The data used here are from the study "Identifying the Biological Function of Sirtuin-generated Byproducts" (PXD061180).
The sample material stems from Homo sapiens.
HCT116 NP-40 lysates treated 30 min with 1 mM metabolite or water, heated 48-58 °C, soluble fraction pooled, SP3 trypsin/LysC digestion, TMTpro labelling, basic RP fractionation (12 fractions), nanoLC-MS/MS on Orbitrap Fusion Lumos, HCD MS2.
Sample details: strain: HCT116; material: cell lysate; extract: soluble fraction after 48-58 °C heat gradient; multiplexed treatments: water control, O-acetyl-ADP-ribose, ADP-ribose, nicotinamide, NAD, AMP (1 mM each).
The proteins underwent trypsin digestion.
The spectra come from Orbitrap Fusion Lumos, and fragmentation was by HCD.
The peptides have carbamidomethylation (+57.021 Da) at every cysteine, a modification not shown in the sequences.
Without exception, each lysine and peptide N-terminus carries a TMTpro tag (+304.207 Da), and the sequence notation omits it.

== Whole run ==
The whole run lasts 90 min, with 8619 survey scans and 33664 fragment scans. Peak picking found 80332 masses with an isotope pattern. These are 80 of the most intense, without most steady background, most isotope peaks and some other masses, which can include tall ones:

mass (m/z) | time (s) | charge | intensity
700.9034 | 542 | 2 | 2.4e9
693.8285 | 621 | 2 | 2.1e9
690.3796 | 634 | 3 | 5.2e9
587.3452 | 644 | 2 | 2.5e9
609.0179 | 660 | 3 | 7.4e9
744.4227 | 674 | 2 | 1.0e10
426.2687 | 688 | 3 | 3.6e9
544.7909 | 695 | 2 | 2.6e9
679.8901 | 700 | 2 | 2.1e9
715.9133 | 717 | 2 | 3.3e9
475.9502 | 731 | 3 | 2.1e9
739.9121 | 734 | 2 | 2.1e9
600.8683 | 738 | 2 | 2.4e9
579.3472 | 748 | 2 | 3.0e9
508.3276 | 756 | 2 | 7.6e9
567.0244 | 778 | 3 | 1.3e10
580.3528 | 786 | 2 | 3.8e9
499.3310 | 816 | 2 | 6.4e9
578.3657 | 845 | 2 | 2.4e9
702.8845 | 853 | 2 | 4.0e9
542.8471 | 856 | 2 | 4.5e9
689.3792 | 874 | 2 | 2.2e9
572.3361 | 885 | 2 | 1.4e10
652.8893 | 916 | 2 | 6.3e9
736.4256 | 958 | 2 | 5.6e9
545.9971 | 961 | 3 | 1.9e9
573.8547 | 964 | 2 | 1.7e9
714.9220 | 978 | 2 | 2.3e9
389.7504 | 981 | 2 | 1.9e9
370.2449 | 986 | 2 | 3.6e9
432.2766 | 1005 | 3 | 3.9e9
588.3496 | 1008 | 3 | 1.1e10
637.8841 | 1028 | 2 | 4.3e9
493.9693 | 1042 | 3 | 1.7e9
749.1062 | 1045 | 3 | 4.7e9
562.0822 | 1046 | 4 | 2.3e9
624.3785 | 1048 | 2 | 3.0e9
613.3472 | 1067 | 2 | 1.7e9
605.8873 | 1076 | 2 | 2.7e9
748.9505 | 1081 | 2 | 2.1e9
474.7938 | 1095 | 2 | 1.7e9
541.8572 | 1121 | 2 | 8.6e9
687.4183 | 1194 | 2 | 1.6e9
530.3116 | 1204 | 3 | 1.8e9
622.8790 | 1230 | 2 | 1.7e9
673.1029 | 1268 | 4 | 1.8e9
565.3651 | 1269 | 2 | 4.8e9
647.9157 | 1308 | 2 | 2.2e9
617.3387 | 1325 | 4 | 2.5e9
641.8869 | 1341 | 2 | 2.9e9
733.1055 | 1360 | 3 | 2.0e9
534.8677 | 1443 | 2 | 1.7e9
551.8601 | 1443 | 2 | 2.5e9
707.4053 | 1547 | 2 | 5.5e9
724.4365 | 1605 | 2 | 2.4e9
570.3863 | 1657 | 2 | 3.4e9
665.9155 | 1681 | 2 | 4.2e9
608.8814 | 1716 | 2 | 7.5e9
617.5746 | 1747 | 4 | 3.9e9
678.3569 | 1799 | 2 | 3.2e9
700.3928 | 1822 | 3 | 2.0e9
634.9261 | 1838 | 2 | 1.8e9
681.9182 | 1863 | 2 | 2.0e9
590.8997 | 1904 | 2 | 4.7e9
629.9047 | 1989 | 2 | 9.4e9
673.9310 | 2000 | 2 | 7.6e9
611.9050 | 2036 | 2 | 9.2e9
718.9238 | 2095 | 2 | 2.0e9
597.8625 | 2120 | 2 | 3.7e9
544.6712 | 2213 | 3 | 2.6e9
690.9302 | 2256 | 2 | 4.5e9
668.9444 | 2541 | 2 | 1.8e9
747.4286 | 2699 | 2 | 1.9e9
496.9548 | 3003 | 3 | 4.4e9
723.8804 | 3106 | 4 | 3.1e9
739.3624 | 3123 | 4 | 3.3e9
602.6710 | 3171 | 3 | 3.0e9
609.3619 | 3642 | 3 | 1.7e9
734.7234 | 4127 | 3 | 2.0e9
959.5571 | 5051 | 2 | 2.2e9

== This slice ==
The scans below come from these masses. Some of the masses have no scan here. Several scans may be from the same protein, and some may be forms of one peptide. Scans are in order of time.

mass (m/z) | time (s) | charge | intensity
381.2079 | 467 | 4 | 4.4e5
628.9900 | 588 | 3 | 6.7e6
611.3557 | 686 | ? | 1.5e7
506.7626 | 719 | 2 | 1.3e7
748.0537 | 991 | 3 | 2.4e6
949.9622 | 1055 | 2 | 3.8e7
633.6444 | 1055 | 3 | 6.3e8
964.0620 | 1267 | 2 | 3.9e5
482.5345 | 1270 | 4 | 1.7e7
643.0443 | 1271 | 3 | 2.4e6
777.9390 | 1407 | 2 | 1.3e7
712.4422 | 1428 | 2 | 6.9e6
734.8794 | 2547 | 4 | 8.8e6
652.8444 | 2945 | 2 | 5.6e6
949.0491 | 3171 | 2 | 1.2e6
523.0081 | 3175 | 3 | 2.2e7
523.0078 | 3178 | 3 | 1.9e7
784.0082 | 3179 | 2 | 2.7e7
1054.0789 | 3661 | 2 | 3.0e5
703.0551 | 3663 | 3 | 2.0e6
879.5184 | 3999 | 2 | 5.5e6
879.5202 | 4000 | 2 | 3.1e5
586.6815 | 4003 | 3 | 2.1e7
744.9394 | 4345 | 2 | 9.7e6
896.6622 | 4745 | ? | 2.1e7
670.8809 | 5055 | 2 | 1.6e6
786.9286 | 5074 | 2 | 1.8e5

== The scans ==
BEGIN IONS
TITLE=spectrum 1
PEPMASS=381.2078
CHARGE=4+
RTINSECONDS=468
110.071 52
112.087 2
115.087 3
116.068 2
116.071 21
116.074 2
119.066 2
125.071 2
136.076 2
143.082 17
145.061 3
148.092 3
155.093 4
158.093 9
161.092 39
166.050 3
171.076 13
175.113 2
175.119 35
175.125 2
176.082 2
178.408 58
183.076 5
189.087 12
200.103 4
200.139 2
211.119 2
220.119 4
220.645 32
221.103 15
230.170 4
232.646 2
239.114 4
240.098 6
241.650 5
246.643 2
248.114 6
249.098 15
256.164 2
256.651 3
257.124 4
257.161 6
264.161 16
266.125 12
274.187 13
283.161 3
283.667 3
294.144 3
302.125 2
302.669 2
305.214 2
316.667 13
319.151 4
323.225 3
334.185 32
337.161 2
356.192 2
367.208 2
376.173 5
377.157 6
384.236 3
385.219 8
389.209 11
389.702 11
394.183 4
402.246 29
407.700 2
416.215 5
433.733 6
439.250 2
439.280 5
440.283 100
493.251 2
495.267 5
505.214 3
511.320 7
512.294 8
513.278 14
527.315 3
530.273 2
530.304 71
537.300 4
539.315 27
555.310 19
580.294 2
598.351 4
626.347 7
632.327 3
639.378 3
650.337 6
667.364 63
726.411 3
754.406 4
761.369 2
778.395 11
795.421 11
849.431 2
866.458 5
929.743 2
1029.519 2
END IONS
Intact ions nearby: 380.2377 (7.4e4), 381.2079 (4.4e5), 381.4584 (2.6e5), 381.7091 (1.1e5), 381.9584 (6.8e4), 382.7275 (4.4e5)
Likeliest peptide: TSYAQHQQVR
ID confidence: 0.99
Protein: Small ribosomal subunit protein eS1 (RPS3A, P61247)
Explained peaks: {"y1": 175.119, "y2": 274.187, "y3": 402.246, "y4": 530.304, "y5": 667.364, "y5^2": 334.185, "y6": 795.421, "y7": 866.458, "y7^2": 433.733, "y8": 1029.519, "y1-17": 158.093, "y2-17": 257.161, "y3-18": 384.236, "y3-17": 385.219, "y4-18": 512.294, "y4-17": 513.278, "y5-17": 650.337, "y6-17": 778.395, "y6-17^2": 389.702, "y7-17": 849.431, "internal AQH": 337.161, "internal QQV": 356.192, "internal QHQ": 394.183, "internal HQQV": 493.251, "imm. H": 110.071, "imm. R-17": 112.087, "imm. Y": 136.076, "tag ion": 305.214}

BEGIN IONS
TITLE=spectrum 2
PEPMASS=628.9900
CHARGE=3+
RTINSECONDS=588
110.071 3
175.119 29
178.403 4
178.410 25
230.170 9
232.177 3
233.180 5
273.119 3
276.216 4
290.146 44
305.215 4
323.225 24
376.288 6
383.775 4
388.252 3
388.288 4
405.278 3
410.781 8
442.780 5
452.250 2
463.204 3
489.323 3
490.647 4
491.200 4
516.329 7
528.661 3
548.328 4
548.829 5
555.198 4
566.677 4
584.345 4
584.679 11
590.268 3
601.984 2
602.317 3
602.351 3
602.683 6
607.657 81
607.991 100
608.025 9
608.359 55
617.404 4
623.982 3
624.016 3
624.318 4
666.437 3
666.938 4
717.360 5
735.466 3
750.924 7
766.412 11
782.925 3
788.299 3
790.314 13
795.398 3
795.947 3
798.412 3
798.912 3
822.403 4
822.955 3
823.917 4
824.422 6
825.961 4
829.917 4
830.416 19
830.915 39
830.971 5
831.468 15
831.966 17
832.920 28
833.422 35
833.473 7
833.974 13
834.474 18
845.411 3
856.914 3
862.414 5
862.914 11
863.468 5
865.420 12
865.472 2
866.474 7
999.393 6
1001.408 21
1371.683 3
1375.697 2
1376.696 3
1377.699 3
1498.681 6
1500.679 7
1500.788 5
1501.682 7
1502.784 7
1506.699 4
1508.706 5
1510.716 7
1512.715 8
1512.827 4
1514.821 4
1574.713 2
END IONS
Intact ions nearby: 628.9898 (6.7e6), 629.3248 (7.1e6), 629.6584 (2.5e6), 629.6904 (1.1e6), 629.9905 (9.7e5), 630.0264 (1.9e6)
Likeliest peptide: M[+15.9949]KPNPQCDDR
ID confidence: 0.45
Not ruled out: other, probability 0.55
Protein: Ubiquitin-like modifier-activating enzyme 5 (UBA5, Q9GZZ9), if the peptide is right
Explained peaks: {"y1": 175.119, "y2": 290.146, "y6": 790.314, "y8": 1001.408, "y9^2": 717.360, "b1": 452.250, "b2^2": 442.780, "b4^2": 548.328, "b8^2": 798.412, "y2-17": 273.119, "parent-64^3": 607.657, "tag ion": 305.215, "b4^2 13C": 548.829, "parent-64^3 13C": 607.991, "b8^2 13C": 798.912}

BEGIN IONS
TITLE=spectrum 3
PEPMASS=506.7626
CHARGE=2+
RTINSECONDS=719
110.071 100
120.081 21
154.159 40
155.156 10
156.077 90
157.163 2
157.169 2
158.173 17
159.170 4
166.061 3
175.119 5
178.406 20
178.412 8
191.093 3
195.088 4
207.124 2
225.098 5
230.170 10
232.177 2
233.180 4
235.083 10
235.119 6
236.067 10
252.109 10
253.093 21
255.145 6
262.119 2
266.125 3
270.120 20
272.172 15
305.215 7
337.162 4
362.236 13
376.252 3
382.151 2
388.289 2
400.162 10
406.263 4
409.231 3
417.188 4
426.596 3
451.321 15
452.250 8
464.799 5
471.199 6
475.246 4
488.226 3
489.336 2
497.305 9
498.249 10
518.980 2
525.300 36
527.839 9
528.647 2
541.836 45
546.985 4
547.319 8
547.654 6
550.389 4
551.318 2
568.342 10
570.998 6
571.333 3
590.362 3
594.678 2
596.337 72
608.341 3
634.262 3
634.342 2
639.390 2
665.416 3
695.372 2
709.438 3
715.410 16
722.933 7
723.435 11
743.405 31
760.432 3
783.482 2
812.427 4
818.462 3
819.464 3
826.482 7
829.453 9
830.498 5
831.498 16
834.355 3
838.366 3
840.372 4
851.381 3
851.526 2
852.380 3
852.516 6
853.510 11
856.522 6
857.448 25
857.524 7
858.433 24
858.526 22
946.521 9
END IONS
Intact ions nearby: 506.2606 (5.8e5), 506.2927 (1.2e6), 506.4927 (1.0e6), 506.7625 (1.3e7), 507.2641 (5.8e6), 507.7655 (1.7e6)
Likeliest peptide: unassigned

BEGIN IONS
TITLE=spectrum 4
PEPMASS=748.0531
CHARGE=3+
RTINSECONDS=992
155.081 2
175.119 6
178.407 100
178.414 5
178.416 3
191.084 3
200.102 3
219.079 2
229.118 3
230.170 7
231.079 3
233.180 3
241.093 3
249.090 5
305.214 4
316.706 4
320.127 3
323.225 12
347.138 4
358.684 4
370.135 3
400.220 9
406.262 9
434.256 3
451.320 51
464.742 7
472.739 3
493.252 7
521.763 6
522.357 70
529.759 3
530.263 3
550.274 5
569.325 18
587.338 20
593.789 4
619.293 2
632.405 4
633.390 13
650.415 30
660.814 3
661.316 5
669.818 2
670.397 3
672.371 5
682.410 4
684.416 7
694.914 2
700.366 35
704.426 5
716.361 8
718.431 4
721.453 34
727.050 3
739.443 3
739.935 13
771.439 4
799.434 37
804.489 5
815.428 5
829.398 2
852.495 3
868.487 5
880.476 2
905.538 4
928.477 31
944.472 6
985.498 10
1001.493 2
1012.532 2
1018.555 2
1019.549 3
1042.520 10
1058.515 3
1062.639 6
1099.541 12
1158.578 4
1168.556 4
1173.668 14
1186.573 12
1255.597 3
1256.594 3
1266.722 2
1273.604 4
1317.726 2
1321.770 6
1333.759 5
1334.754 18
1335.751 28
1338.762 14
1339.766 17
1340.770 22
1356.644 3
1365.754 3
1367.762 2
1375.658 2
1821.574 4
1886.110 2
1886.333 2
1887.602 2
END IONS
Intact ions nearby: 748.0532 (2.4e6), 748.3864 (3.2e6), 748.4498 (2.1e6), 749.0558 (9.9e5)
Likeliest peptide: TYMVEGGGSSTM[+15.9949]AQAK
ID confidence: 0.99
Protein: Uroporphyrinogen decarboxylase (UROD, P06132)
Explained peaks: {"y1": 451.320, "y2": 522.357, "y3": 650.415, "y4": 721.453, "y5": 868.487, "b1": 406.262, "b2": 569.325, "b3": 700.366, "b4": 799.434, "b5": 928.477, "b6": 985.498, "b7": 1042.520, "b8": 1099.541, "b9": 1186.573, "b10": 1273.604, "y3-18": 632.405, "y3-17": 633.390, "y4-17": 704.426, "y5-64": 804.489, "y6-64": 905.538, "b9-18": 1168.556, "b10-18": 1255.597, "b11-18": 1356.644, "a3": 672.371, "a4": 771.439, "a9": 1158.578, "internal M[+15.9949]A-28": 191.084, "internal AQ": 200.102, "internal M[+15.9949]A": 219.079, "internal VE": 229.118, "internal TM[+15.9949]-18": 231.079, "internal TM[+15.9949]": 249.090, "internal TM[+15.9949]A": 320.127, "internal M[+15.9949]AQ": 347.138, "tag ion": 305.214, "b10-18 13C": 1256.594}

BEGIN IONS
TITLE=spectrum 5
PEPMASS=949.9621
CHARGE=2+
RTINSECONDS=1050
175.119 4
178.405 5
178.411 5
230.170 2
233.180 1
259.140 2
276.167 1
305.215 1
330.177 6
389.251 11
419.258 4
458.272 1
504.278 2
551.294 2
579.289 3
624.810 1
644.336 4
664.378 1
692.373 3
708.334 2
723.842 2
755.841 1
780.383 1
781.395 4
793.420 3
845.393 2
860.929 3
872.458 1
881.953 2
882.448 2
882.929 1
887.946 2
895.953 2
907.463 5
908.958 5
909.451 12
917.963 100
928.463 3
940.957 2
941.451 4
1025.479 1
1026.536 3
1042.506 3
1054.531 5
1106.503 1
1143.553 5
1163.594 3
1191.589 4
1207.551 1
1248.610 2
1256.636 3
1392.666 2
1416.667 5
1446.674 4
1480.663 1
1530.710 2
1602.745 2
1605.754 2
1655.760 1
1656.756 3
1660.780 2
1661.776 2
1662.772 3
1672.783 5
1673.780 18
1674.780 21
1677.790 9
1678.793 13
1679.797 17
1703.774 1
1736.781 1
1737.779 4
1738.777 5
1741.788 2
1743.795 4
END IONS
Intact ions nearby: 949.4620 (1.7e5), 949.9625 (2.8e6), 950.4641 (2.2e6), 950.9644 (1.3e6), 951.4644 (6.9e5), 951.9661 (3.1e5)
Likeliest peptide: NCLTNFHGM[+15.9949]DLTR
ID confidence: 0.99
Protein: Small ribosomal subunit protein eS1 (RPS3A, P61247)
Explained peaks: {"y1": 175.119, "y2": 276.167, "y3": 389.251, "y4": 504.278, "y6": 708.334, "y7": 845.393, "y9": 1106.503, "y10": 1207.551, "y12": 1480.663, "b1": 419.258, "b2": 579.289, "b3": 692.373, "b4": 793.420, "b5": 907.463, "b6": 1054.531, "b7": 1191.589, "b8": 1248.610, "b8^2": 624.810, "b10^2": 755.841, "y2-17": 259.140, "y6-64": 644.336, "y7-64": 781.395, "y8-64": 928.463, "y9-64": 1042.506, "y10-64": 1143.553, "y11-64": 1256.636, "y12-64": 1416.667, "b10-64": 1446.674, "b11-18": 1605.754, "a2": 551.294, "a3": 664.378, "a6": 1026.536, "a7": 1163.594, "parent-64^2": 917.963, "parent-18^2": 940.957, "parent-17^2": 941.451, "tag ion": 305.215}

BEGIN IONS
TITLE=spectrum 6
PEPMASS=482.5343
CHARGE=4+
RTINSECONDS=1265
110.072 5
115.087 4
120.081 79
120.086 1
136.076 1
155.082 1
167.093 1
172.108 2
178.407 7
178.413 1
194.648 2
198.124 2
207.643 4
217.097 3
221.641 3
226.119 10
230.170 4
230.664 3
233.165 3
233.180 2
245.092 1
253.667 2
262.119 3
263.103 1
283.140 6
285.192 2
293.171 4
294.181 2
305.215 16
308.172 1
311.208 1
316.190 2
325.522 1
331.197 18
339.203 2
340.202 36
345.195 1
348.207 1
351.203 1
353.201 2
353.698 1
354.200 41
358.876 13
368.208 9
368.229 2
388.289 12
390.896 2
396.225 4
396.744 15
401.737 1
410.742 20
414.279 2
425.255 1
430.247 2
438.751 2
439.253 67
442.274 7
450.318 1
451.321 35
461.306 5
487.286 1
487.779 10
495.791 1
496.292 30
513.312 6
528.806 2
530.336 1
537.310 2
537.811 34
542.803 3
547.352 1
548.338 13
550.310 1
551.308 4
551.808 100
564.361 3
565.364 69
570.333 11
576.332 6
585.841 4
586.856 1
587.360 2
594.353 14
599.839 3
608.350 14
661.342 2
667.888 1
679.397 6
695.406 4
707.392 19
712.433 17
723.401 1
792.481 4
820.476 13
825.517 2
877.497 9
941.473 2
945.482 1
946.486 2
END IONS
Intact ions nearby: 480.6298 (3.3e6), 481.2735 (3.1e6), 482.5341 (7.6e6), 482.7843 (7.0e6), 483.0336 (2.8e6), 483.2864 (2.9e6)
Likeliest peptide: HAGHLGPQLFNK
ID confidence: 0.99
Protein: Uroporphyrinogen decarboxylase (UROD, P06132)
Explained peaks: {"y1": 451.321, "y2": 565.364, "y3": 712.433, "y4": 825.517, "y9^2": 679.397, "y9^4": 340.202, "b1": 442.274, "b1^2": 221.641, "b2": 513.312, "b3": 570.333, "b4": 707.392, "b4^2": 354.200, "b5": 820.476, "b5^2": 410.742, "b6": 877.497, "b6^2": 439.253, "b6^3": 293.171, "b7^2": 487.779, "b7^3": 325.522, "b8^2": 551.808, "b8^3": 368.208, "b9^2": 608.350, "y2-18": 547.352, "y2-17": 548.338, "y3-17": 695.406, "y3-17^2": 348.207, "b4-18^2": 345.195, "b5-18^2": 401.737, "b6-18^2": 430.247, "b8-18^2": 542.803, "b9-17^2": 599.839, "a1": 414.279, "a5": 792.481, "internal GP": 155.082, "internal PQ-28": 198.124, "internal PQ": 226.119, "internal FN": 262.119, "internal GPQ": 283.140, "internal GHL": 308.172, "internal PQL": 339.203, "internal LGPQ": 396.225, "imm. H": 110.072, "imm. F": 120.081, "tag ion": 305.215}

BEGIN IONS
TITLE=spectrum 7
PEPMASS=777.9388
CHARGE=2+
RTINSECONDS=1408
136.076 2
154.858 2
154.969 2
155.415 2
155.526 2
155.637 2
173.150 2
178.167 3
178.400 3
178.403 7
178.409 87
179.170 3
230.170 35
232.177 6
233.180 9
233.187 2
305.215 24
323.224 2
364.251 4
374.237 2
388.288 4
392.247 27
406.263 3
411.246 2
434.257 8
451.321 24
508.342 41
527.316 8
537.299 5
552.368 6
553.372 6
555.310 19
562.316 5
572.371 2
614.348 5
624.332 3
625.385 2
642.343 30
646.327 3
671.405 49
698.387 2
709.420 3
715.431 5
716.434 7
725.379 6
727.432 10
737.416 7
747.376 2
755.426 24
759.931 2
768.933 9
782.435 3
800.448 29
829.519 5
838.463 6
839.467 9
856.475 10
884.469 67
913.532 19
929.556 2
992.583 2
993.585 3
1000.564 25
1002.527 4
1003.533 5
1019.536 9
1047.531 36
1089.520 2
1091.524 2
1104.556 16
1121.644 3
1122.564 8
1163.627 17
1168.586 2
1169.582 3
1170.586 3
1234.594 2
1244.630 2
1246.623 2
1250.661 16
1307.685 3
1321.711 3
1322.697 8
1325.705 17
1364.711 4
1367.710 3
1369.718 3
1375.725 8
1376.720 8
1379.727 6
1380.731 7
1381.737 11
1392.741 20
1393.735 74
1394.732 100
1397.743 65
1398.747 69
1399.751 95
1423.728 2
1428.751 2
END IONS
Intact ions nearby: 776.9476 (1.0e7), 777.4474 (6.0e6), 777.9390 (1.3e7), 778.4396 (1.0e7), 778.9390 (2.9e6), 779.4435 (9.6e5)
Likeliest peptide: SYSLEYGK
ID confidence: 0.99
Protein: Adenine phosphoribosyltransferase (APRT, P07741)
Explained peaks: {"y1": 451.321, "y2": 508.342, "y3": 671.405, "y4": 800.448, "y5": 913.532, "y6": 1000.564, "y7": 1163.627, "b1": 392.247, "b2": 555.310, "b3": 642.343, "b4": 755.426, "b5": 884.469, "b6": 1047.531, "b7": 1104.556, "y4-18": 782.435, "b2-18": 537.299, "b3-18": 624.332, "b4-18": 737.416, "a1": 364.251, "a2": 527.316, "a3": 614.348, "a4": 727.432, "a5": 856.475, "a6": 1019.536, "parent-18^2": 768.933, "imm. Y": 136.076, "tag ion": 305.215}

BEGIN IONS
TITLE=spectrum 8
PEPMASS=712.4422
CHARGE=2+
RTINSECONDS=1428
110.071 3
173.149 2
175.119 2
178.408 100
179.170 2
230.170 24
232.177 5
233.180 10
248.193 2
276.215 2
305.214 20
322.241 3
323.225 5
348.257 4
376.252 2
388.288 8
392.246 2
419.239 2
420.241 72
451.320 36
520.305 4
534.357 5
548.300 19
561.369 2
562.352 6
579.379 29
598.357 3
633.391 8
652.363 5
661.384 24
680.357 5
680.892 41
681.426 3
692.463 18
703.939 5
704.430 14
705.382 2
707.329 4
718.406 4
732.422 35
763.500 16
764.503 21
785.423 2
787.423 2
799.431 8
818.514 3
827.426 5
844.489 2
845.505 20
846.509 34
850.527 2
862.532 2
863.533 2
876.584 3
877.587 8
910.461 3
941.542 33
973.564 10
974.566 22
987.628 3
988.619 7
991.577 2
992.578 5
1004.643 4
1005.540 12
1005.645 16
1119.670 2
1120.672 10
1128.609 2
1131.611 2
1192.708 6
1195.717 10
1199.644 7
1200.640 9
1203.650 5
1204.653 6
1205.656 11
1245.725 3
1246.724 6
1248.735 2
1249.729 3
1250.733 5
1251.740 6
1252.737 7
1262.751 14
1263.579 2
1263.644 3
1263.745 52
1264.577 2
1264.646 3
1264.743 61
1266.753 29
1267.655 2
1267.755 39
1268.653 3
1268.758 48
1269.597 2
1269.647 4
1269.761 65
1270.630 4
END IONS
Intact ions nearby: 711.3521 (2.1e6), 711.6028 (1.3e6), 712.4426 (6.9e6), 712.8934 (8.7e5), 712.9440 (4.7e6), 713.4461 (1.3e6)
Likeliest peptide: DQLAIQK
ID confidence: 0.99
Protein: GRIP and coiled-coil domain-containing protein 1 (GCC1, Q96CN9)
Explained peaks: {"y1": 451.320, "y2": 579.379, "y3": 692.463, "y4": 763.500, "y5": 876.584, "y6": 1004.643, "b1": 420.241, "b2": 548.300, "b3": 661.384, "b4": 732.422, "b5": 845.505, "b6": 973.564, "y2-18": 561.369, "y2-17": 562.352, "a1": 392.246, "a2": 520.305, "a3": 633.391, "a4": 704.430, "tag ion": 305.214}

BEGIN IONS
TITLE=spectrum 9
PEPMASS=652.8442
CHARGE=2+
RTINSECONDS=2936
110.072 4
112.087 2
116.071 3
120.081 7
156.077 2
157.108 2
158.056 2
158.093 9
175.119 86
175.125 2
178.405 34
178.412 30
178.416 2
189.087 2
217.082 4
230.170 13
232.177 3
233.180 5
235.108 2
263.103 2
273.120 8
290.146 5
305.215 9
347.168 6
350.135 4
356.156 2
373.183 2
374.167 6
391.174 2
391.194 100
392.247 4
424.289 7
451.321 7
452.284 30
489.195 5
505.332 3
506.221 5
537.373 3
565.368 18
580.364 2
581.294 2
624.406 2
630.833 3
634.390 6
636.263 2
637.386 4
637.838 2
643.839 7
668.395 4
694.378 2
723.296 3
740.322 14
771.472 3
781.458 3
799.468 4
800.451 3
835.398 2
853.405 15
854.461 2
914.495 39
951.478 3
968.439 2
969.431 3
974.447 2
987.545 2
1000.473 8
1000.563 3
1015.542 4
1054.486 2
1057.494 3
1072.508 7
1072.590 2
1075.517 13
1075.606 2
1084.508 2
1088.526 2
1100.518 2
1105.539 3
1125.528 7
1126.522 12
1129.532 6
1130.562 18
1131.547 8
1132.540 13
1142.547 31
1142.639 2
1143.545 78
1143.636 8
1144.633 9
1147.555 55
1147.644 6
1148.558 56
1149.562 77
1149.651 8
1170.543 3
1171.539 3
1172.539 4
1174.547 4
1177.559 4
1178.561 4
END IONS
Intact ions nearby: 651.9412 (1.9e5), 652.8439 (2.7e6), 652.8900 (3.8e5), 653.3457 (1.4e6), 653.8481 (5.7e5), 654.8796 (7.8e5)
Likeliest peptide: FISFDTDR
ID confidence: 0.99
Protein: Sorcin (SRI, P30626)
Explained peaks: {"y1": 175.119, "y2": 290.146, "y3": 391.194, "y4": 506.221, "y6": 740.322, "y7": 853.405, "b1": 452.284, "b2": 565.368, "b4": 799.468, "b5": 914.495, "b6": 1015.542, "b7": 1130.562, "y1-18": 157.108, "y1-17": 158.093, "y2-17": 273.120, "y3-18": 373.183, "y3-17": 374.167, "y4-17": 489.195, "y5-17": 636.263, "y6-17": 723.296, "y7-18": 835.398, "b3-18": 634.390, "b4-18": 781.458, "a1": 424.289, "a2": 537.373, "a3": 624.406, "a4": 771.472, "a6": 987.545, "parent-18^2": 643.839, "internal SFD": 350.135, "imm. R-17": 112.087, "imm. F": 120.081, "tag ion": 305.215}

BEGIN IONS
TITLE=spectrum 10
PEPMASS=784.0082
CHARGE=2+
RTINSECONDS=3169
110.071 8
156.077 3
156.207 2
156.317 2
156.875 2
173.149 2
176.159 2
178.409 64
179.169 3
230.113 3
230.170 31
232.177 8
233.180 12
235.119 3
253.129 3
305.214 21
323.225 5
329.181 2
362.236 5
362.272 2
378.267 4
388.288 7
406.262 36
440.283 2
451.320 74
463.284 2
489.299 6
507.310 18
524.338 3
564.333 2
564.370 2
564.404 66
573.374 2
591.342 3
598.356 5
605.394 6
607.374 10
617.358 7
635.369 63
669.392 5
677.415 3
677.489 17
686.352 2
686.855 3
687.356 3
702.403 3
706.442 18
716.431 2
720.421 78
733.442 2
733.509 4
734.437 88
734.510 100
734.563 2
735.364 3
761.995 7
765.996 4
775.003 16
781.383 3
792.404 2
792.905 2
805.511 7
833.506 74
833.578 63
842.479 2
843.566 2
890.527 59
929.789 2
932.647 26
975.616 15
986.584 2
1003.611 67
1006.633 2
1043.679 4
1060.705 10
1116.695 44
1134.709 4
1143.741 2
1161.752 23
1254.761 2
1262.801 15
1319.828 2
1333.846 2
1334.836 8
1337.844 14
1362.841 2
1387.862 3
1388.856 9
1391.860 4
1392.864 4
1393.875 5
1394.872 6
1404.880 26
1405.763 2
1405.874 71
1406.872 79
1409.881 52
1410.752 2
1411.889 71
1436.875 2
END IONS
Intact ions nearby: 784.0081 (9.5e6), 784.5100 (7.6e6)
Likeliest peptide: TTQVVGILK
ID confidence: 0.99
Protein: F-actin-capping protein subunit alpha-2 (CAPZA2, P47755)
Explained peaks: {"y1": 451.320, "y2": 564.404, "y3": 677.489, "y4": 734.510, "y5": 833.578, "y6": 932.647, "y7": 1060.705, "y8": 1161.752, "b1": 406.262, "b2": 507.310, "b3": 635.369, "b4": 734.437, "b5": 833.506, "b6": 890.527, "b7": 1003.611, "b8": 1116.695, "y7-17": 1043.679, "y8-18": 1143.741, "b2-18": 489.299, "b3-18": 617.358, "b4-18": 716.431, "b7-17": 986.584, "a1": 378.267, "a3": 607.374, "a4": 706.442, "a5": 805.511, "a7": 975.616, "parent-18^2": 775.003, "internal TQ": 230.113, "internal TQV": 329.181, "tag ion": 305.214}

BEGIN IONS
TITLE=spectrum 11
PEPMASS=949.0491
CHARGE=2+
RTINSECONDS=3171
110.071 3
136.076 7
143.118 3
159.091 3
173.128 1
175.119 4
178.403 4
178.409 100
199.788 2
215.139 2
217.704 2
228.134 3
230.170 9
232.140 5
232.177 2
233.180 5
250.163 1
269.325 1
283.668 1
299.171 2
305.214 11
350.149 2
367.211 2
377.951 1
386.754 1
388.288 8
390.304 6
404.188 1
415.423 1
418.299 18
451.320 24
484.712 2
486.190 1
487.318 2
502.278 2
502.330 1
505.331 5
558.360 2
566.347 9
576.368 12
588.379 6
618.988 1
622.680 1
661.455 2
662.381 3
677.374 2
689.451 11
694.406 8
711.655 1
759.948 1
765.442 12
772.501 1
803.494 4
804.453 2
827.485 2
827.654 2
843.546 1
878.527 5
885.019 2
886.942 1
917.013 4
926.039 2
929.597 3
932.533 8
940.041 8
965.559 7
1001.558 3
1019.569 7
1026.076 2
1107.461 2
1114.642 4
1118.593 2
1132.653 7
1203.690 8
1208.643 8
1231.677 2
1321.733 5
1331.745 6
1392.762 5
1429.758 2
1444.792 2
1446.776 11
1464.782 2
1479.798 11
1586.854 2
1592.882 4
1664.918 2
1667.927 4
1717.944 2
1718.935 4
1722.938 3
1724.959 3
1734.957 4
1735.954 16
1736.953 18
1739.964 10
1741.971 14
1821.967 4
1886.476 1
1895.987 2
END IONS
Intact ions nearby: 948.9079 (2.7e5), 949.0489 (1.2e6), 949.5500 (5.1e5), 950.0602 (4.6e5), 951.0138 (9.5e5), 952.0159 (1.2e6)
Likeliest peptide: LSALNESLAQDK
ID confidence: 0.99
Protein: Rootletin (CROCC, Q5TZA2) (or a close relative)
Explained peaks: {"y1": 451.320, "y2": 566.347, "y3": 694.406, "y4": 765.442, "y5": 878.527, "y6": 965.559, "y8": 1208.643, "y9": 1321.733, "y10": 1392.762, "y11": 1479.798, "b1": 418.299, "b2": 505.331, "b3": 576.368, "b4": 689.451, "b5": 803.494, "b6": 932.533, "b7": 1019.569, "b8": 1132.653, "b9": 1203.690, "b10": 1331.745, "b11": 1446.776, "y3-17": 677.374, "b2-18": 487.318, "b3-18": 558.360, "b7-18": 1001.558, "b8-18": 1114.642, "b11-17": 1429.758, "a1": 390.304, "a4": 661.455, "parent-18^2": 940.041, "internal ALN": 299.171, "tag ion": 305.214}

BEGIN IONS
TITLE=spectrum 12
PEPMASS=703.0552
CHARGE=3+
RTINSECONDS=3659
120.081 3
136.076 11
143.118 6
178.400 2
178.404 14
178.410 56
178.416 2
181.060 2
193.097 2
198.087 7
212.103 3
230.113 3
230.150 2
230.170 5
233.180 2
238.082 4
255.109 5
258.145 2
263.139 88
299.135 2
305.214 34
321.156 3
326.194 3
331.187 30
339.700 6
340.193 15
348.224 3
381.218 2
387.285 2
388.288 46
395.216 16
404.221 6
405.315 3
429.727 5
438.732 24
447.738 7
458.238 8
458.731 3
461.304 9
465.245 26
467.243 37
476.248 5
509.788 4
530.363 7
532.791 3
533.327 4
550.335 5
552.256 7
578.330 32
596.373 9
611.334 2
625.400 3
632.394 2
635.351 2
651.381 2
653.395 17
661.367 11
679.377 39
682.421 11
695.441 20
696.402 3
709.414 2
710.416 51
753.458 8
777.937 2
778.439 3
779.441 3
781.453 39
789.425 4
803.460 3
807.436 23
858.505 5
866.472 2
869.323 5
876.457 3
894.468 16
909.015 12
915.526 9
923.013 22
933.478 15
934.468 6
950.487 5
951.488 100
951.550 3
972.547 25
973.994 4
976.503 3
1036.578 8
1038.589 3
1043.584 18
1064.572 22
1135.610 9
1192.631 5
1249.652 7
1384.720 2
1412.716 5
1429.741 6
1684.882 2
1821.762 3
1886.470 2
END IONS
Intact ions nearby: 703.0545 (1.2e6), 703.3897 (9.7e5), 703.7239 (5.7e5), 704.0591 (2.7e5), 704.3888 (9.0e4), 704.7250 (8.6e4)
Likeliest peptide: CLTQSGIAGGYKPF
ID confidence: 0.99
Protein: Sorcin (SRI, P30626)
Explained peaks: {"y2": 263.139, "y3": 695.441, "y3^2": 348.224, "y4": 858.505, "y5": 915.526, "y6": 972.547, "y7": 1043.584, "b1": 465.245, "b2": 578.330, "b3": 679.377, "b4": 807.436, "b5": 894.468, "b6": 951.488, "b7": 1064.572, "b8": 1135.610, "b9": 1192.631, "b10": 1249.652, "b11": 1412.716, "b12^2": 923.013, "b3-18": 661.367, "b4-18": 789.425, "b5-18": 876.457, "b6-18": 933.478, "b6-17": 934.468, "a2": 550.335, "a3": 651.381, "a4": 779.441, "a5": 866.472, "a7": 1036.578, "a11": 1384.720, "internal TQ-18": 212.103, "internal TQ": 230.113, "internal SGI": 258.145, "internal KP": 530.363, "internal YK": 596.373, "internal GYK": 653.395, "internal GGYK": 710.416, "imm. F": 120.081, "imm. Y": 136.076, "tag ion": 305.214}

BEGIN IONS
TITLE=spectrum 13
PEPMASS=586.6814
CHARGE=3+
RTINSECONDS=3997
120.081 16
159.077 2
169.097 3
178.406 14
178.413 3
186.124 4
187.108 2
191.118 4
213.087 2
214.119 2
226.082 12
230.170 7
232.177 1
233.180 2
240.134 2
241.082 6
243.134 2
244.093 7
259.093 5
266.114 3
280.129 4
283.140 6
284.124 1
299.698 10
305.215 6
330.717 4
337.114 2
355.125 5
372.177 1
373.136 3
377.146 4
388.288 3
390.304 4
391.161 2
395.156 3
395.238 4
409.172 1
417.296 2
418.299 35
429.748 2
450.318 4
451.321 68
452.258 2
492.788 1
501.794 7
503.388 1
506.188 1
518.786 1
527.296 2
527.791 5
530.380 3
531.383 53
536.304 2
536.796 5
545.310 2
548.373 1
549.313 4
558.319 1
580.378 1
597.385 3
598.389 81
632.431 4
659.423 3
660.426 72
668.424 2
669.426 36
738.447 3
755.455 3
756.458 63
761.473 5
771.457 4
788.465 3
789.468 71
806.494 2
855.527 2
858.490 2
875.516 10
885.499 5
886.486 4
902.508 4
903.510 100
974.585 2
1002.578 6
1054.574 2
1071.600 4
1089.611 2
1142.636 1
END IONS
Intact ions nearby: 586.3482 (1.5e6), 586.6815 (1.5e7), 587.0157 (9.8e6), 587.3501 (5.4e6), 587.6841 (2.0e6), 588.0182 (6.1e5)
Likeliest peptide: LLEENVSAFK
ID confidence: 0.99
Protein: Structural maintenance of chromosomes protein 4 (SMC4, Q9NTJ3)
Explained peaks: {"y1": 451.321, "y2": 598.389, "y2^2": 299.698, "y3": 669.426, "y4": 756.458, "y5": 855.527, "b1": 418.299, "b2": 531.383, "b3": 660.426, "b4": 789.468, "b5": 903.510, "b6": 1002.578, "b7": 1089.611, "y2-18": 580.378, "y4-18": 738.447, "b4-18": 771.457, "b5-18": 885.499, "b5-17": 886.486, "b7-18": 1071.600, "b8-18": 1142.636, "a1": 390.304, "a2": 503.388, "a3": 632.431, "a4": 761.473, "a5": 875.516, "a6": 974.585, "internal SA": 159.077, "internal VS-18": 169.097, "internal NV-28": 186.124, "internal VS": 187.108, "internal NV": 214.119, "internal EN-18": 226.082, "internal EE-18": 241.082, "internal LE": 243.134, "internal EN": 244.093, "internal EE": 259.093, "internal EEN-18": 355.125, "internal LEE": 372.177, "internal EEN": 373.136, "imm. F": 120.081, "tag ion": 305.215}

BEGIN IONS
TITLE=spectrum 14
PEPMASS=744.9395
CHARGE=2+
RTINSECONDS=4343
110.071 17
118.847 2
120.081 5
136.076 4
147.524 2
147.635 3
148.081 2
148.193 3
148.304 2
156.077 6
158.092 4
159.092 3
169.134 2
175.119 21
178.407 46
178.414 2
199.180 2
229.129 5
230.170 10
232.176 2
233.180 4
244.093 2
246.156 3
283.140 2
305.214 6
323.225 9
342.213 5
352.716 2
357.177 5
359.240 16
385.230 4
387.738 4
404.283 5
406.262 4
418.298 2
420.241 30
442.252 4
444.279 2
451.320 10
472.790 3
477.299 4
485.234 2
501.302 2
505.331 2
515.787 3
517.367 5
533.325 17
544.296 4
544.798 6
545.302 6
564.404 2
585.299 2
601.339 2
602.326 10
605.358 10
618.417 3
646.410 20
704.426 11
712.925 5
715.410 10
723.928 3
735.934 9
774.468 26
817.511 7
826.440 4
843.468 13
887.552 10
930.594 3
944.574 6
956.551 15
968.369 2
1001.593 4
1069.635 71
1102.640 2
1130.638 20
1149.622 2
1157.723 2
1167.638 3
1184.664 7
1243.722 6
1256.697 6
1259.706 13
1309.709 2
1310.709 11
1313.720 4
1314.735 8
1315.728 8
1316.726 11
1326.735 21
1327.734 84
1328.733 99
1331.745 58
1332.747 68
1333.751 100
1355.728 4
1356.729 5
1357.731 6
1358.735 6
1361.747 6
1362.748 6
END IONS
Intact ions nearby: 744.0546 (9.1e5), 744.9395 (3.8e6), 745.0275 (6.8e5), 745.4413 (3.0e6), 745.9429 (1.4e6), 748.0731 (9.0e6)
Likeliest peptide: DLLQLGGELAR
ID confidence: 0.99
Protein: Rootletin (CROCC, Q5TZA2)
Explained peaks: {"y1": 175.119, "y2": 246.156, "y3": 359.240, "y5": 545.302, "y6": 602.326, "y7": 715.410, "y8": 843.468, "y9": 956.551, "y10": 1069.635, "b1": 420.241, "b2": 533.325, "b3": 646.410, "b4": 774.468, "b5": 887.552, "b6": 944.574, "b7": 1001.593, "b8": 1130.638, "b9": 1243.722, "y1-17": 158.092, "y2-17": 229.129, "y3-17": 342.213, "y6-17": 585.299, "y8-17": 826.440, "a2": 505.331, "a3": 618.417, "a8": 1102.640, "parent-18^2": 735.934, "internal GGE": 244.093, "internal LGGE": 357.177, "tag ion": 305.214}

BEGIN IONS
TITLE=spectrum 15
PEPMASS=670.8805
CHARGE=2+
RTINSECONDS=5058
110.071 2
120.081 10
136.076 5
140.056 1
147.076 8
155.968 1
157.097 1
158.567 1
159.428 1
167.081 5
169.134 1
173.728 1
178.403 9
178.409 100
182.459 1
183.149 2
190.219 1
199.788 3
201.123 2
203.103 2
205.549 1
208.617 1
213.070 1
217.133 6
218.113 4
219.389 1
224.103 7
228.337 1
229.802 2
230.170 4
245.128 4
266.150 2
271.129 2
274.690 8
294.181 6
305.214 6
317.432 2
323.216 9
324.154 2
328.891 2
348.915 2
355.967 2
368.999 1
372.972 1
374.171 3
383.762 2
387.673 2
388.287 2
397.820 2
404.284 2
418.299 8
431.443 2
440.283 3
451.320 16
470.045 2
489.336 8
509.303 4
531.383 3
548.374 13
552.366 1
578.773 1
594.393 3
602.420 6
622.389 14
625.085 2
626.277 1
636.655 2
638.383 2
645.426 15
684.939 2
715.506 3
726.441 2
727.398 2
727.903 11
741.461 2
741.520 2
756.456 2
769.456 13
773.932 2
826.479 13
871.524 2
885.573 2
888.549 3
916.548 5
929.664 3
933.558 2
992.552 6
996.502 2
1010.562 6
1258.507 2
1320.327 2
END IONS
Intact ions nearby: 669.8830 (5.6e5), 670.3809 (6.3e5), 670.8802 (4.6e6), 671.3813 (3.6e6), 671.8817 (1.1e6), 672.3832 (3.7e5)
Likeliest peptide: GFLFGPSLAQ
ID confidence: 0.99
Protein: Adenine phosphoribosyltransferase (APRT, P07741)
Explained peaks: {"y1": 147.076, "y2": 218.113, "b2": 509.303, "b3": 622.389, "b4": 769.456, "b5": 826.479, "b7": 1010.562, "b7-18": 992.552, "a3": 594.393, "a4": 741.461, "imm. F": 120.081, "tag ion": 305.214}

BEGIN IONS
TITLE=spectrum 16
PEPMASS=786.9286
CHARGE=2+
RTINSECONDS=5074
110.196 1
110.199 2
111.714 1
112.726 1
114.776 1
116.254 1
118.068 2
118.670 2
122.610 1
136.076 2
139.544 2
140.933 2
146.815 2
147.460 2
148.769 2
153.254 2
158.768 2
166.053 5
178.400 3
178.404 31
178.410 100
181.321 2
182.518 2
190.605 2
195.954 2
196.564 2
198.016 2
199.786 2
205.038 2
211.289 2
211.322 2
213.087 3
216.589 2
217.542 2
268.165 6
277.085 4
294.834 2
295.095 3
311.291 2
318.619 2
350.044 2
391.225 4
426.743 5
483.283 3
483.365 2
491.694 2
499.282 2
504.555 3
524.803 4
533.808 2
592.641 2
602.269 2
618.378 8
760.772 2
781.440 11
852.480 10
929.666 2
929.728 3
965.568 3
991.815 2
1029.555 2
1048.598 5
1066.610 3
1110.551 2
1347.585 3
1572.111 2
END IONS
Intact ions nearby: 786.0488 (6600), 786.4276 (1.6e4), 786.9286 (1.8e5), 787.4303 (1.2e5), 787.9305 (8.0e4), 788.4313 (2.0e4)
Likeliest peptide: EALYALTVLEM[+15.9949]
ID confidence: 0.99
Protein: ADP-ribosylation factor-binding protein GGA2 (GGA2, Q9UJY4)
Explained peaks: {"y1": 166.053, "y2": 295.095, "b3": 618.378, "b4": 781.440, "b5": 852.480, "b6": 965.568, "b7": 1066.610, "y2-18": 277.085, "b7-18": 1048.598, "imm. Y": 136.076}

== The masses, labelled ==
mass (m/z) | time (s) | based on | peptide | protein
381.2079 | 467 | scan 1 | TSYAQHQQVR | RPS3A
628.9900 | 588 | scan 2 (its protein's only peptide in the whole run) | M[+15.9949]KPNPQCDDR (only a guess) | UBA5, if the peptide is right (rests on one peptide)
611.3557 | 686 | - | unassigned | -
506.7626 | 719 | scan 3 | unassigned | -
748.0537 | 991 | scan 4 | TYMVEGGGSSTM[+15.9949]AQAK | UROD
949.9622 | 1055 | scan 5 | NCLTNFHGM[+15.9949]DLTR | RPS3A
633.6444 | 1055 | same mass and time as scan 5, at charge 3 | NCLTNFHGM[+15.9949]DLTR | RPS3A
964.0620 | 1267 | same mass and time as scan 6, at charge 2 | HAGHLGPQLFNK | UROD
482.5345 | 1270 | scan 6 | HAGHLGPQLFNK | UROD
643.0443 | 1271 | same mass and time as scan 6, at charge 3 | HAGHLGPQLFNK | UROD
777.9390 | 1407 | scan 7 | SYSLEYGK | APRT
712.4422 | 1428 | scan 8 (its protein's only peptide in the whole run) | DQLAIQK | GCC1 (rests on one peptide)
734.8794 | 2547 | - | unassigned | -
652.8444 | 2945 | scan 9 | FISFDTDR | SRI
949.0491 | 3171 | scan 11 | LSALNESLAQDK | CROCC (or a close relative)
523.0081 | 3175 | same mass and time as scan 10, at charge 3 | TTQVVGILK | CAPZA2
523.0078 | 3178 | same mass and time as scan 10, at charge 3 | TTQVVGILK | CAPZA2
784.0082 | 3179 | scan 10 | TTQVVGILK | CAPZA2
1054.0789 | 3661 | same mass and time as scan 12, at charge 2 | CLTQSGIAGGYKPF | SRI
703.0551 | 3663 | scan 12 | CLTQSGIAGGYKPF | SRI
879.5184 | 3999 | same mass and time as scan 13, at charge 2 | LLEENVSAFK | SMC4
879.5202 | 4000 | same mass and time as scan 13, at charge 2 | LLEENVSAFK | SMC4
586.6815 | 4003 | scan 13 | LLEENVSAFK | SMC4
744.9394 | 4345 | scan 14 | DLLQLGGELAR | CROCC
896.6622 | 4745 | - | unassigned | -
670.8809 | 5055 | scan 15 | GFLFGPSLAQ | APRT
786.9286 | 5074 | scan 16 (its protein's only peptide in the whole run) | EALYALTVLEM[+15.9949] | GGA2 (rests on one peptide)

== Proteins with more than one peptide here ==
- Scans 1 and 5: 2 peptides of Small ribosomal subunit protein eS1 (RPS3A, P61247). These scans cover residues 95-107 and 153-162 of its 264 residues.
- Scans 4 and 6: 2 peptides of Uroporphyrinogen decarboxylase (UROD, P06132). These scans cover residues 163-178 and 220-231 of its 367 residues.
- Scans 7 and 15: 2 peptides of Adenine phosphoribosyltransferase (APRT, P07741). These scans cover residues 68-77 and 100-107 of its 180 residues.
- Scans 9 and 12: 2 peptides of Sorcin (SRI, P30626). These scans cover residues 57-70 and 109-116 of its 198 residues.
- Scans 11 and 14: 2 peptides of Rootletin (CROCC, Q5TZA2). These scans cover residues 320-330 and 741-752 of its 2017 residues. 1 of the peptides could also come from a close relative.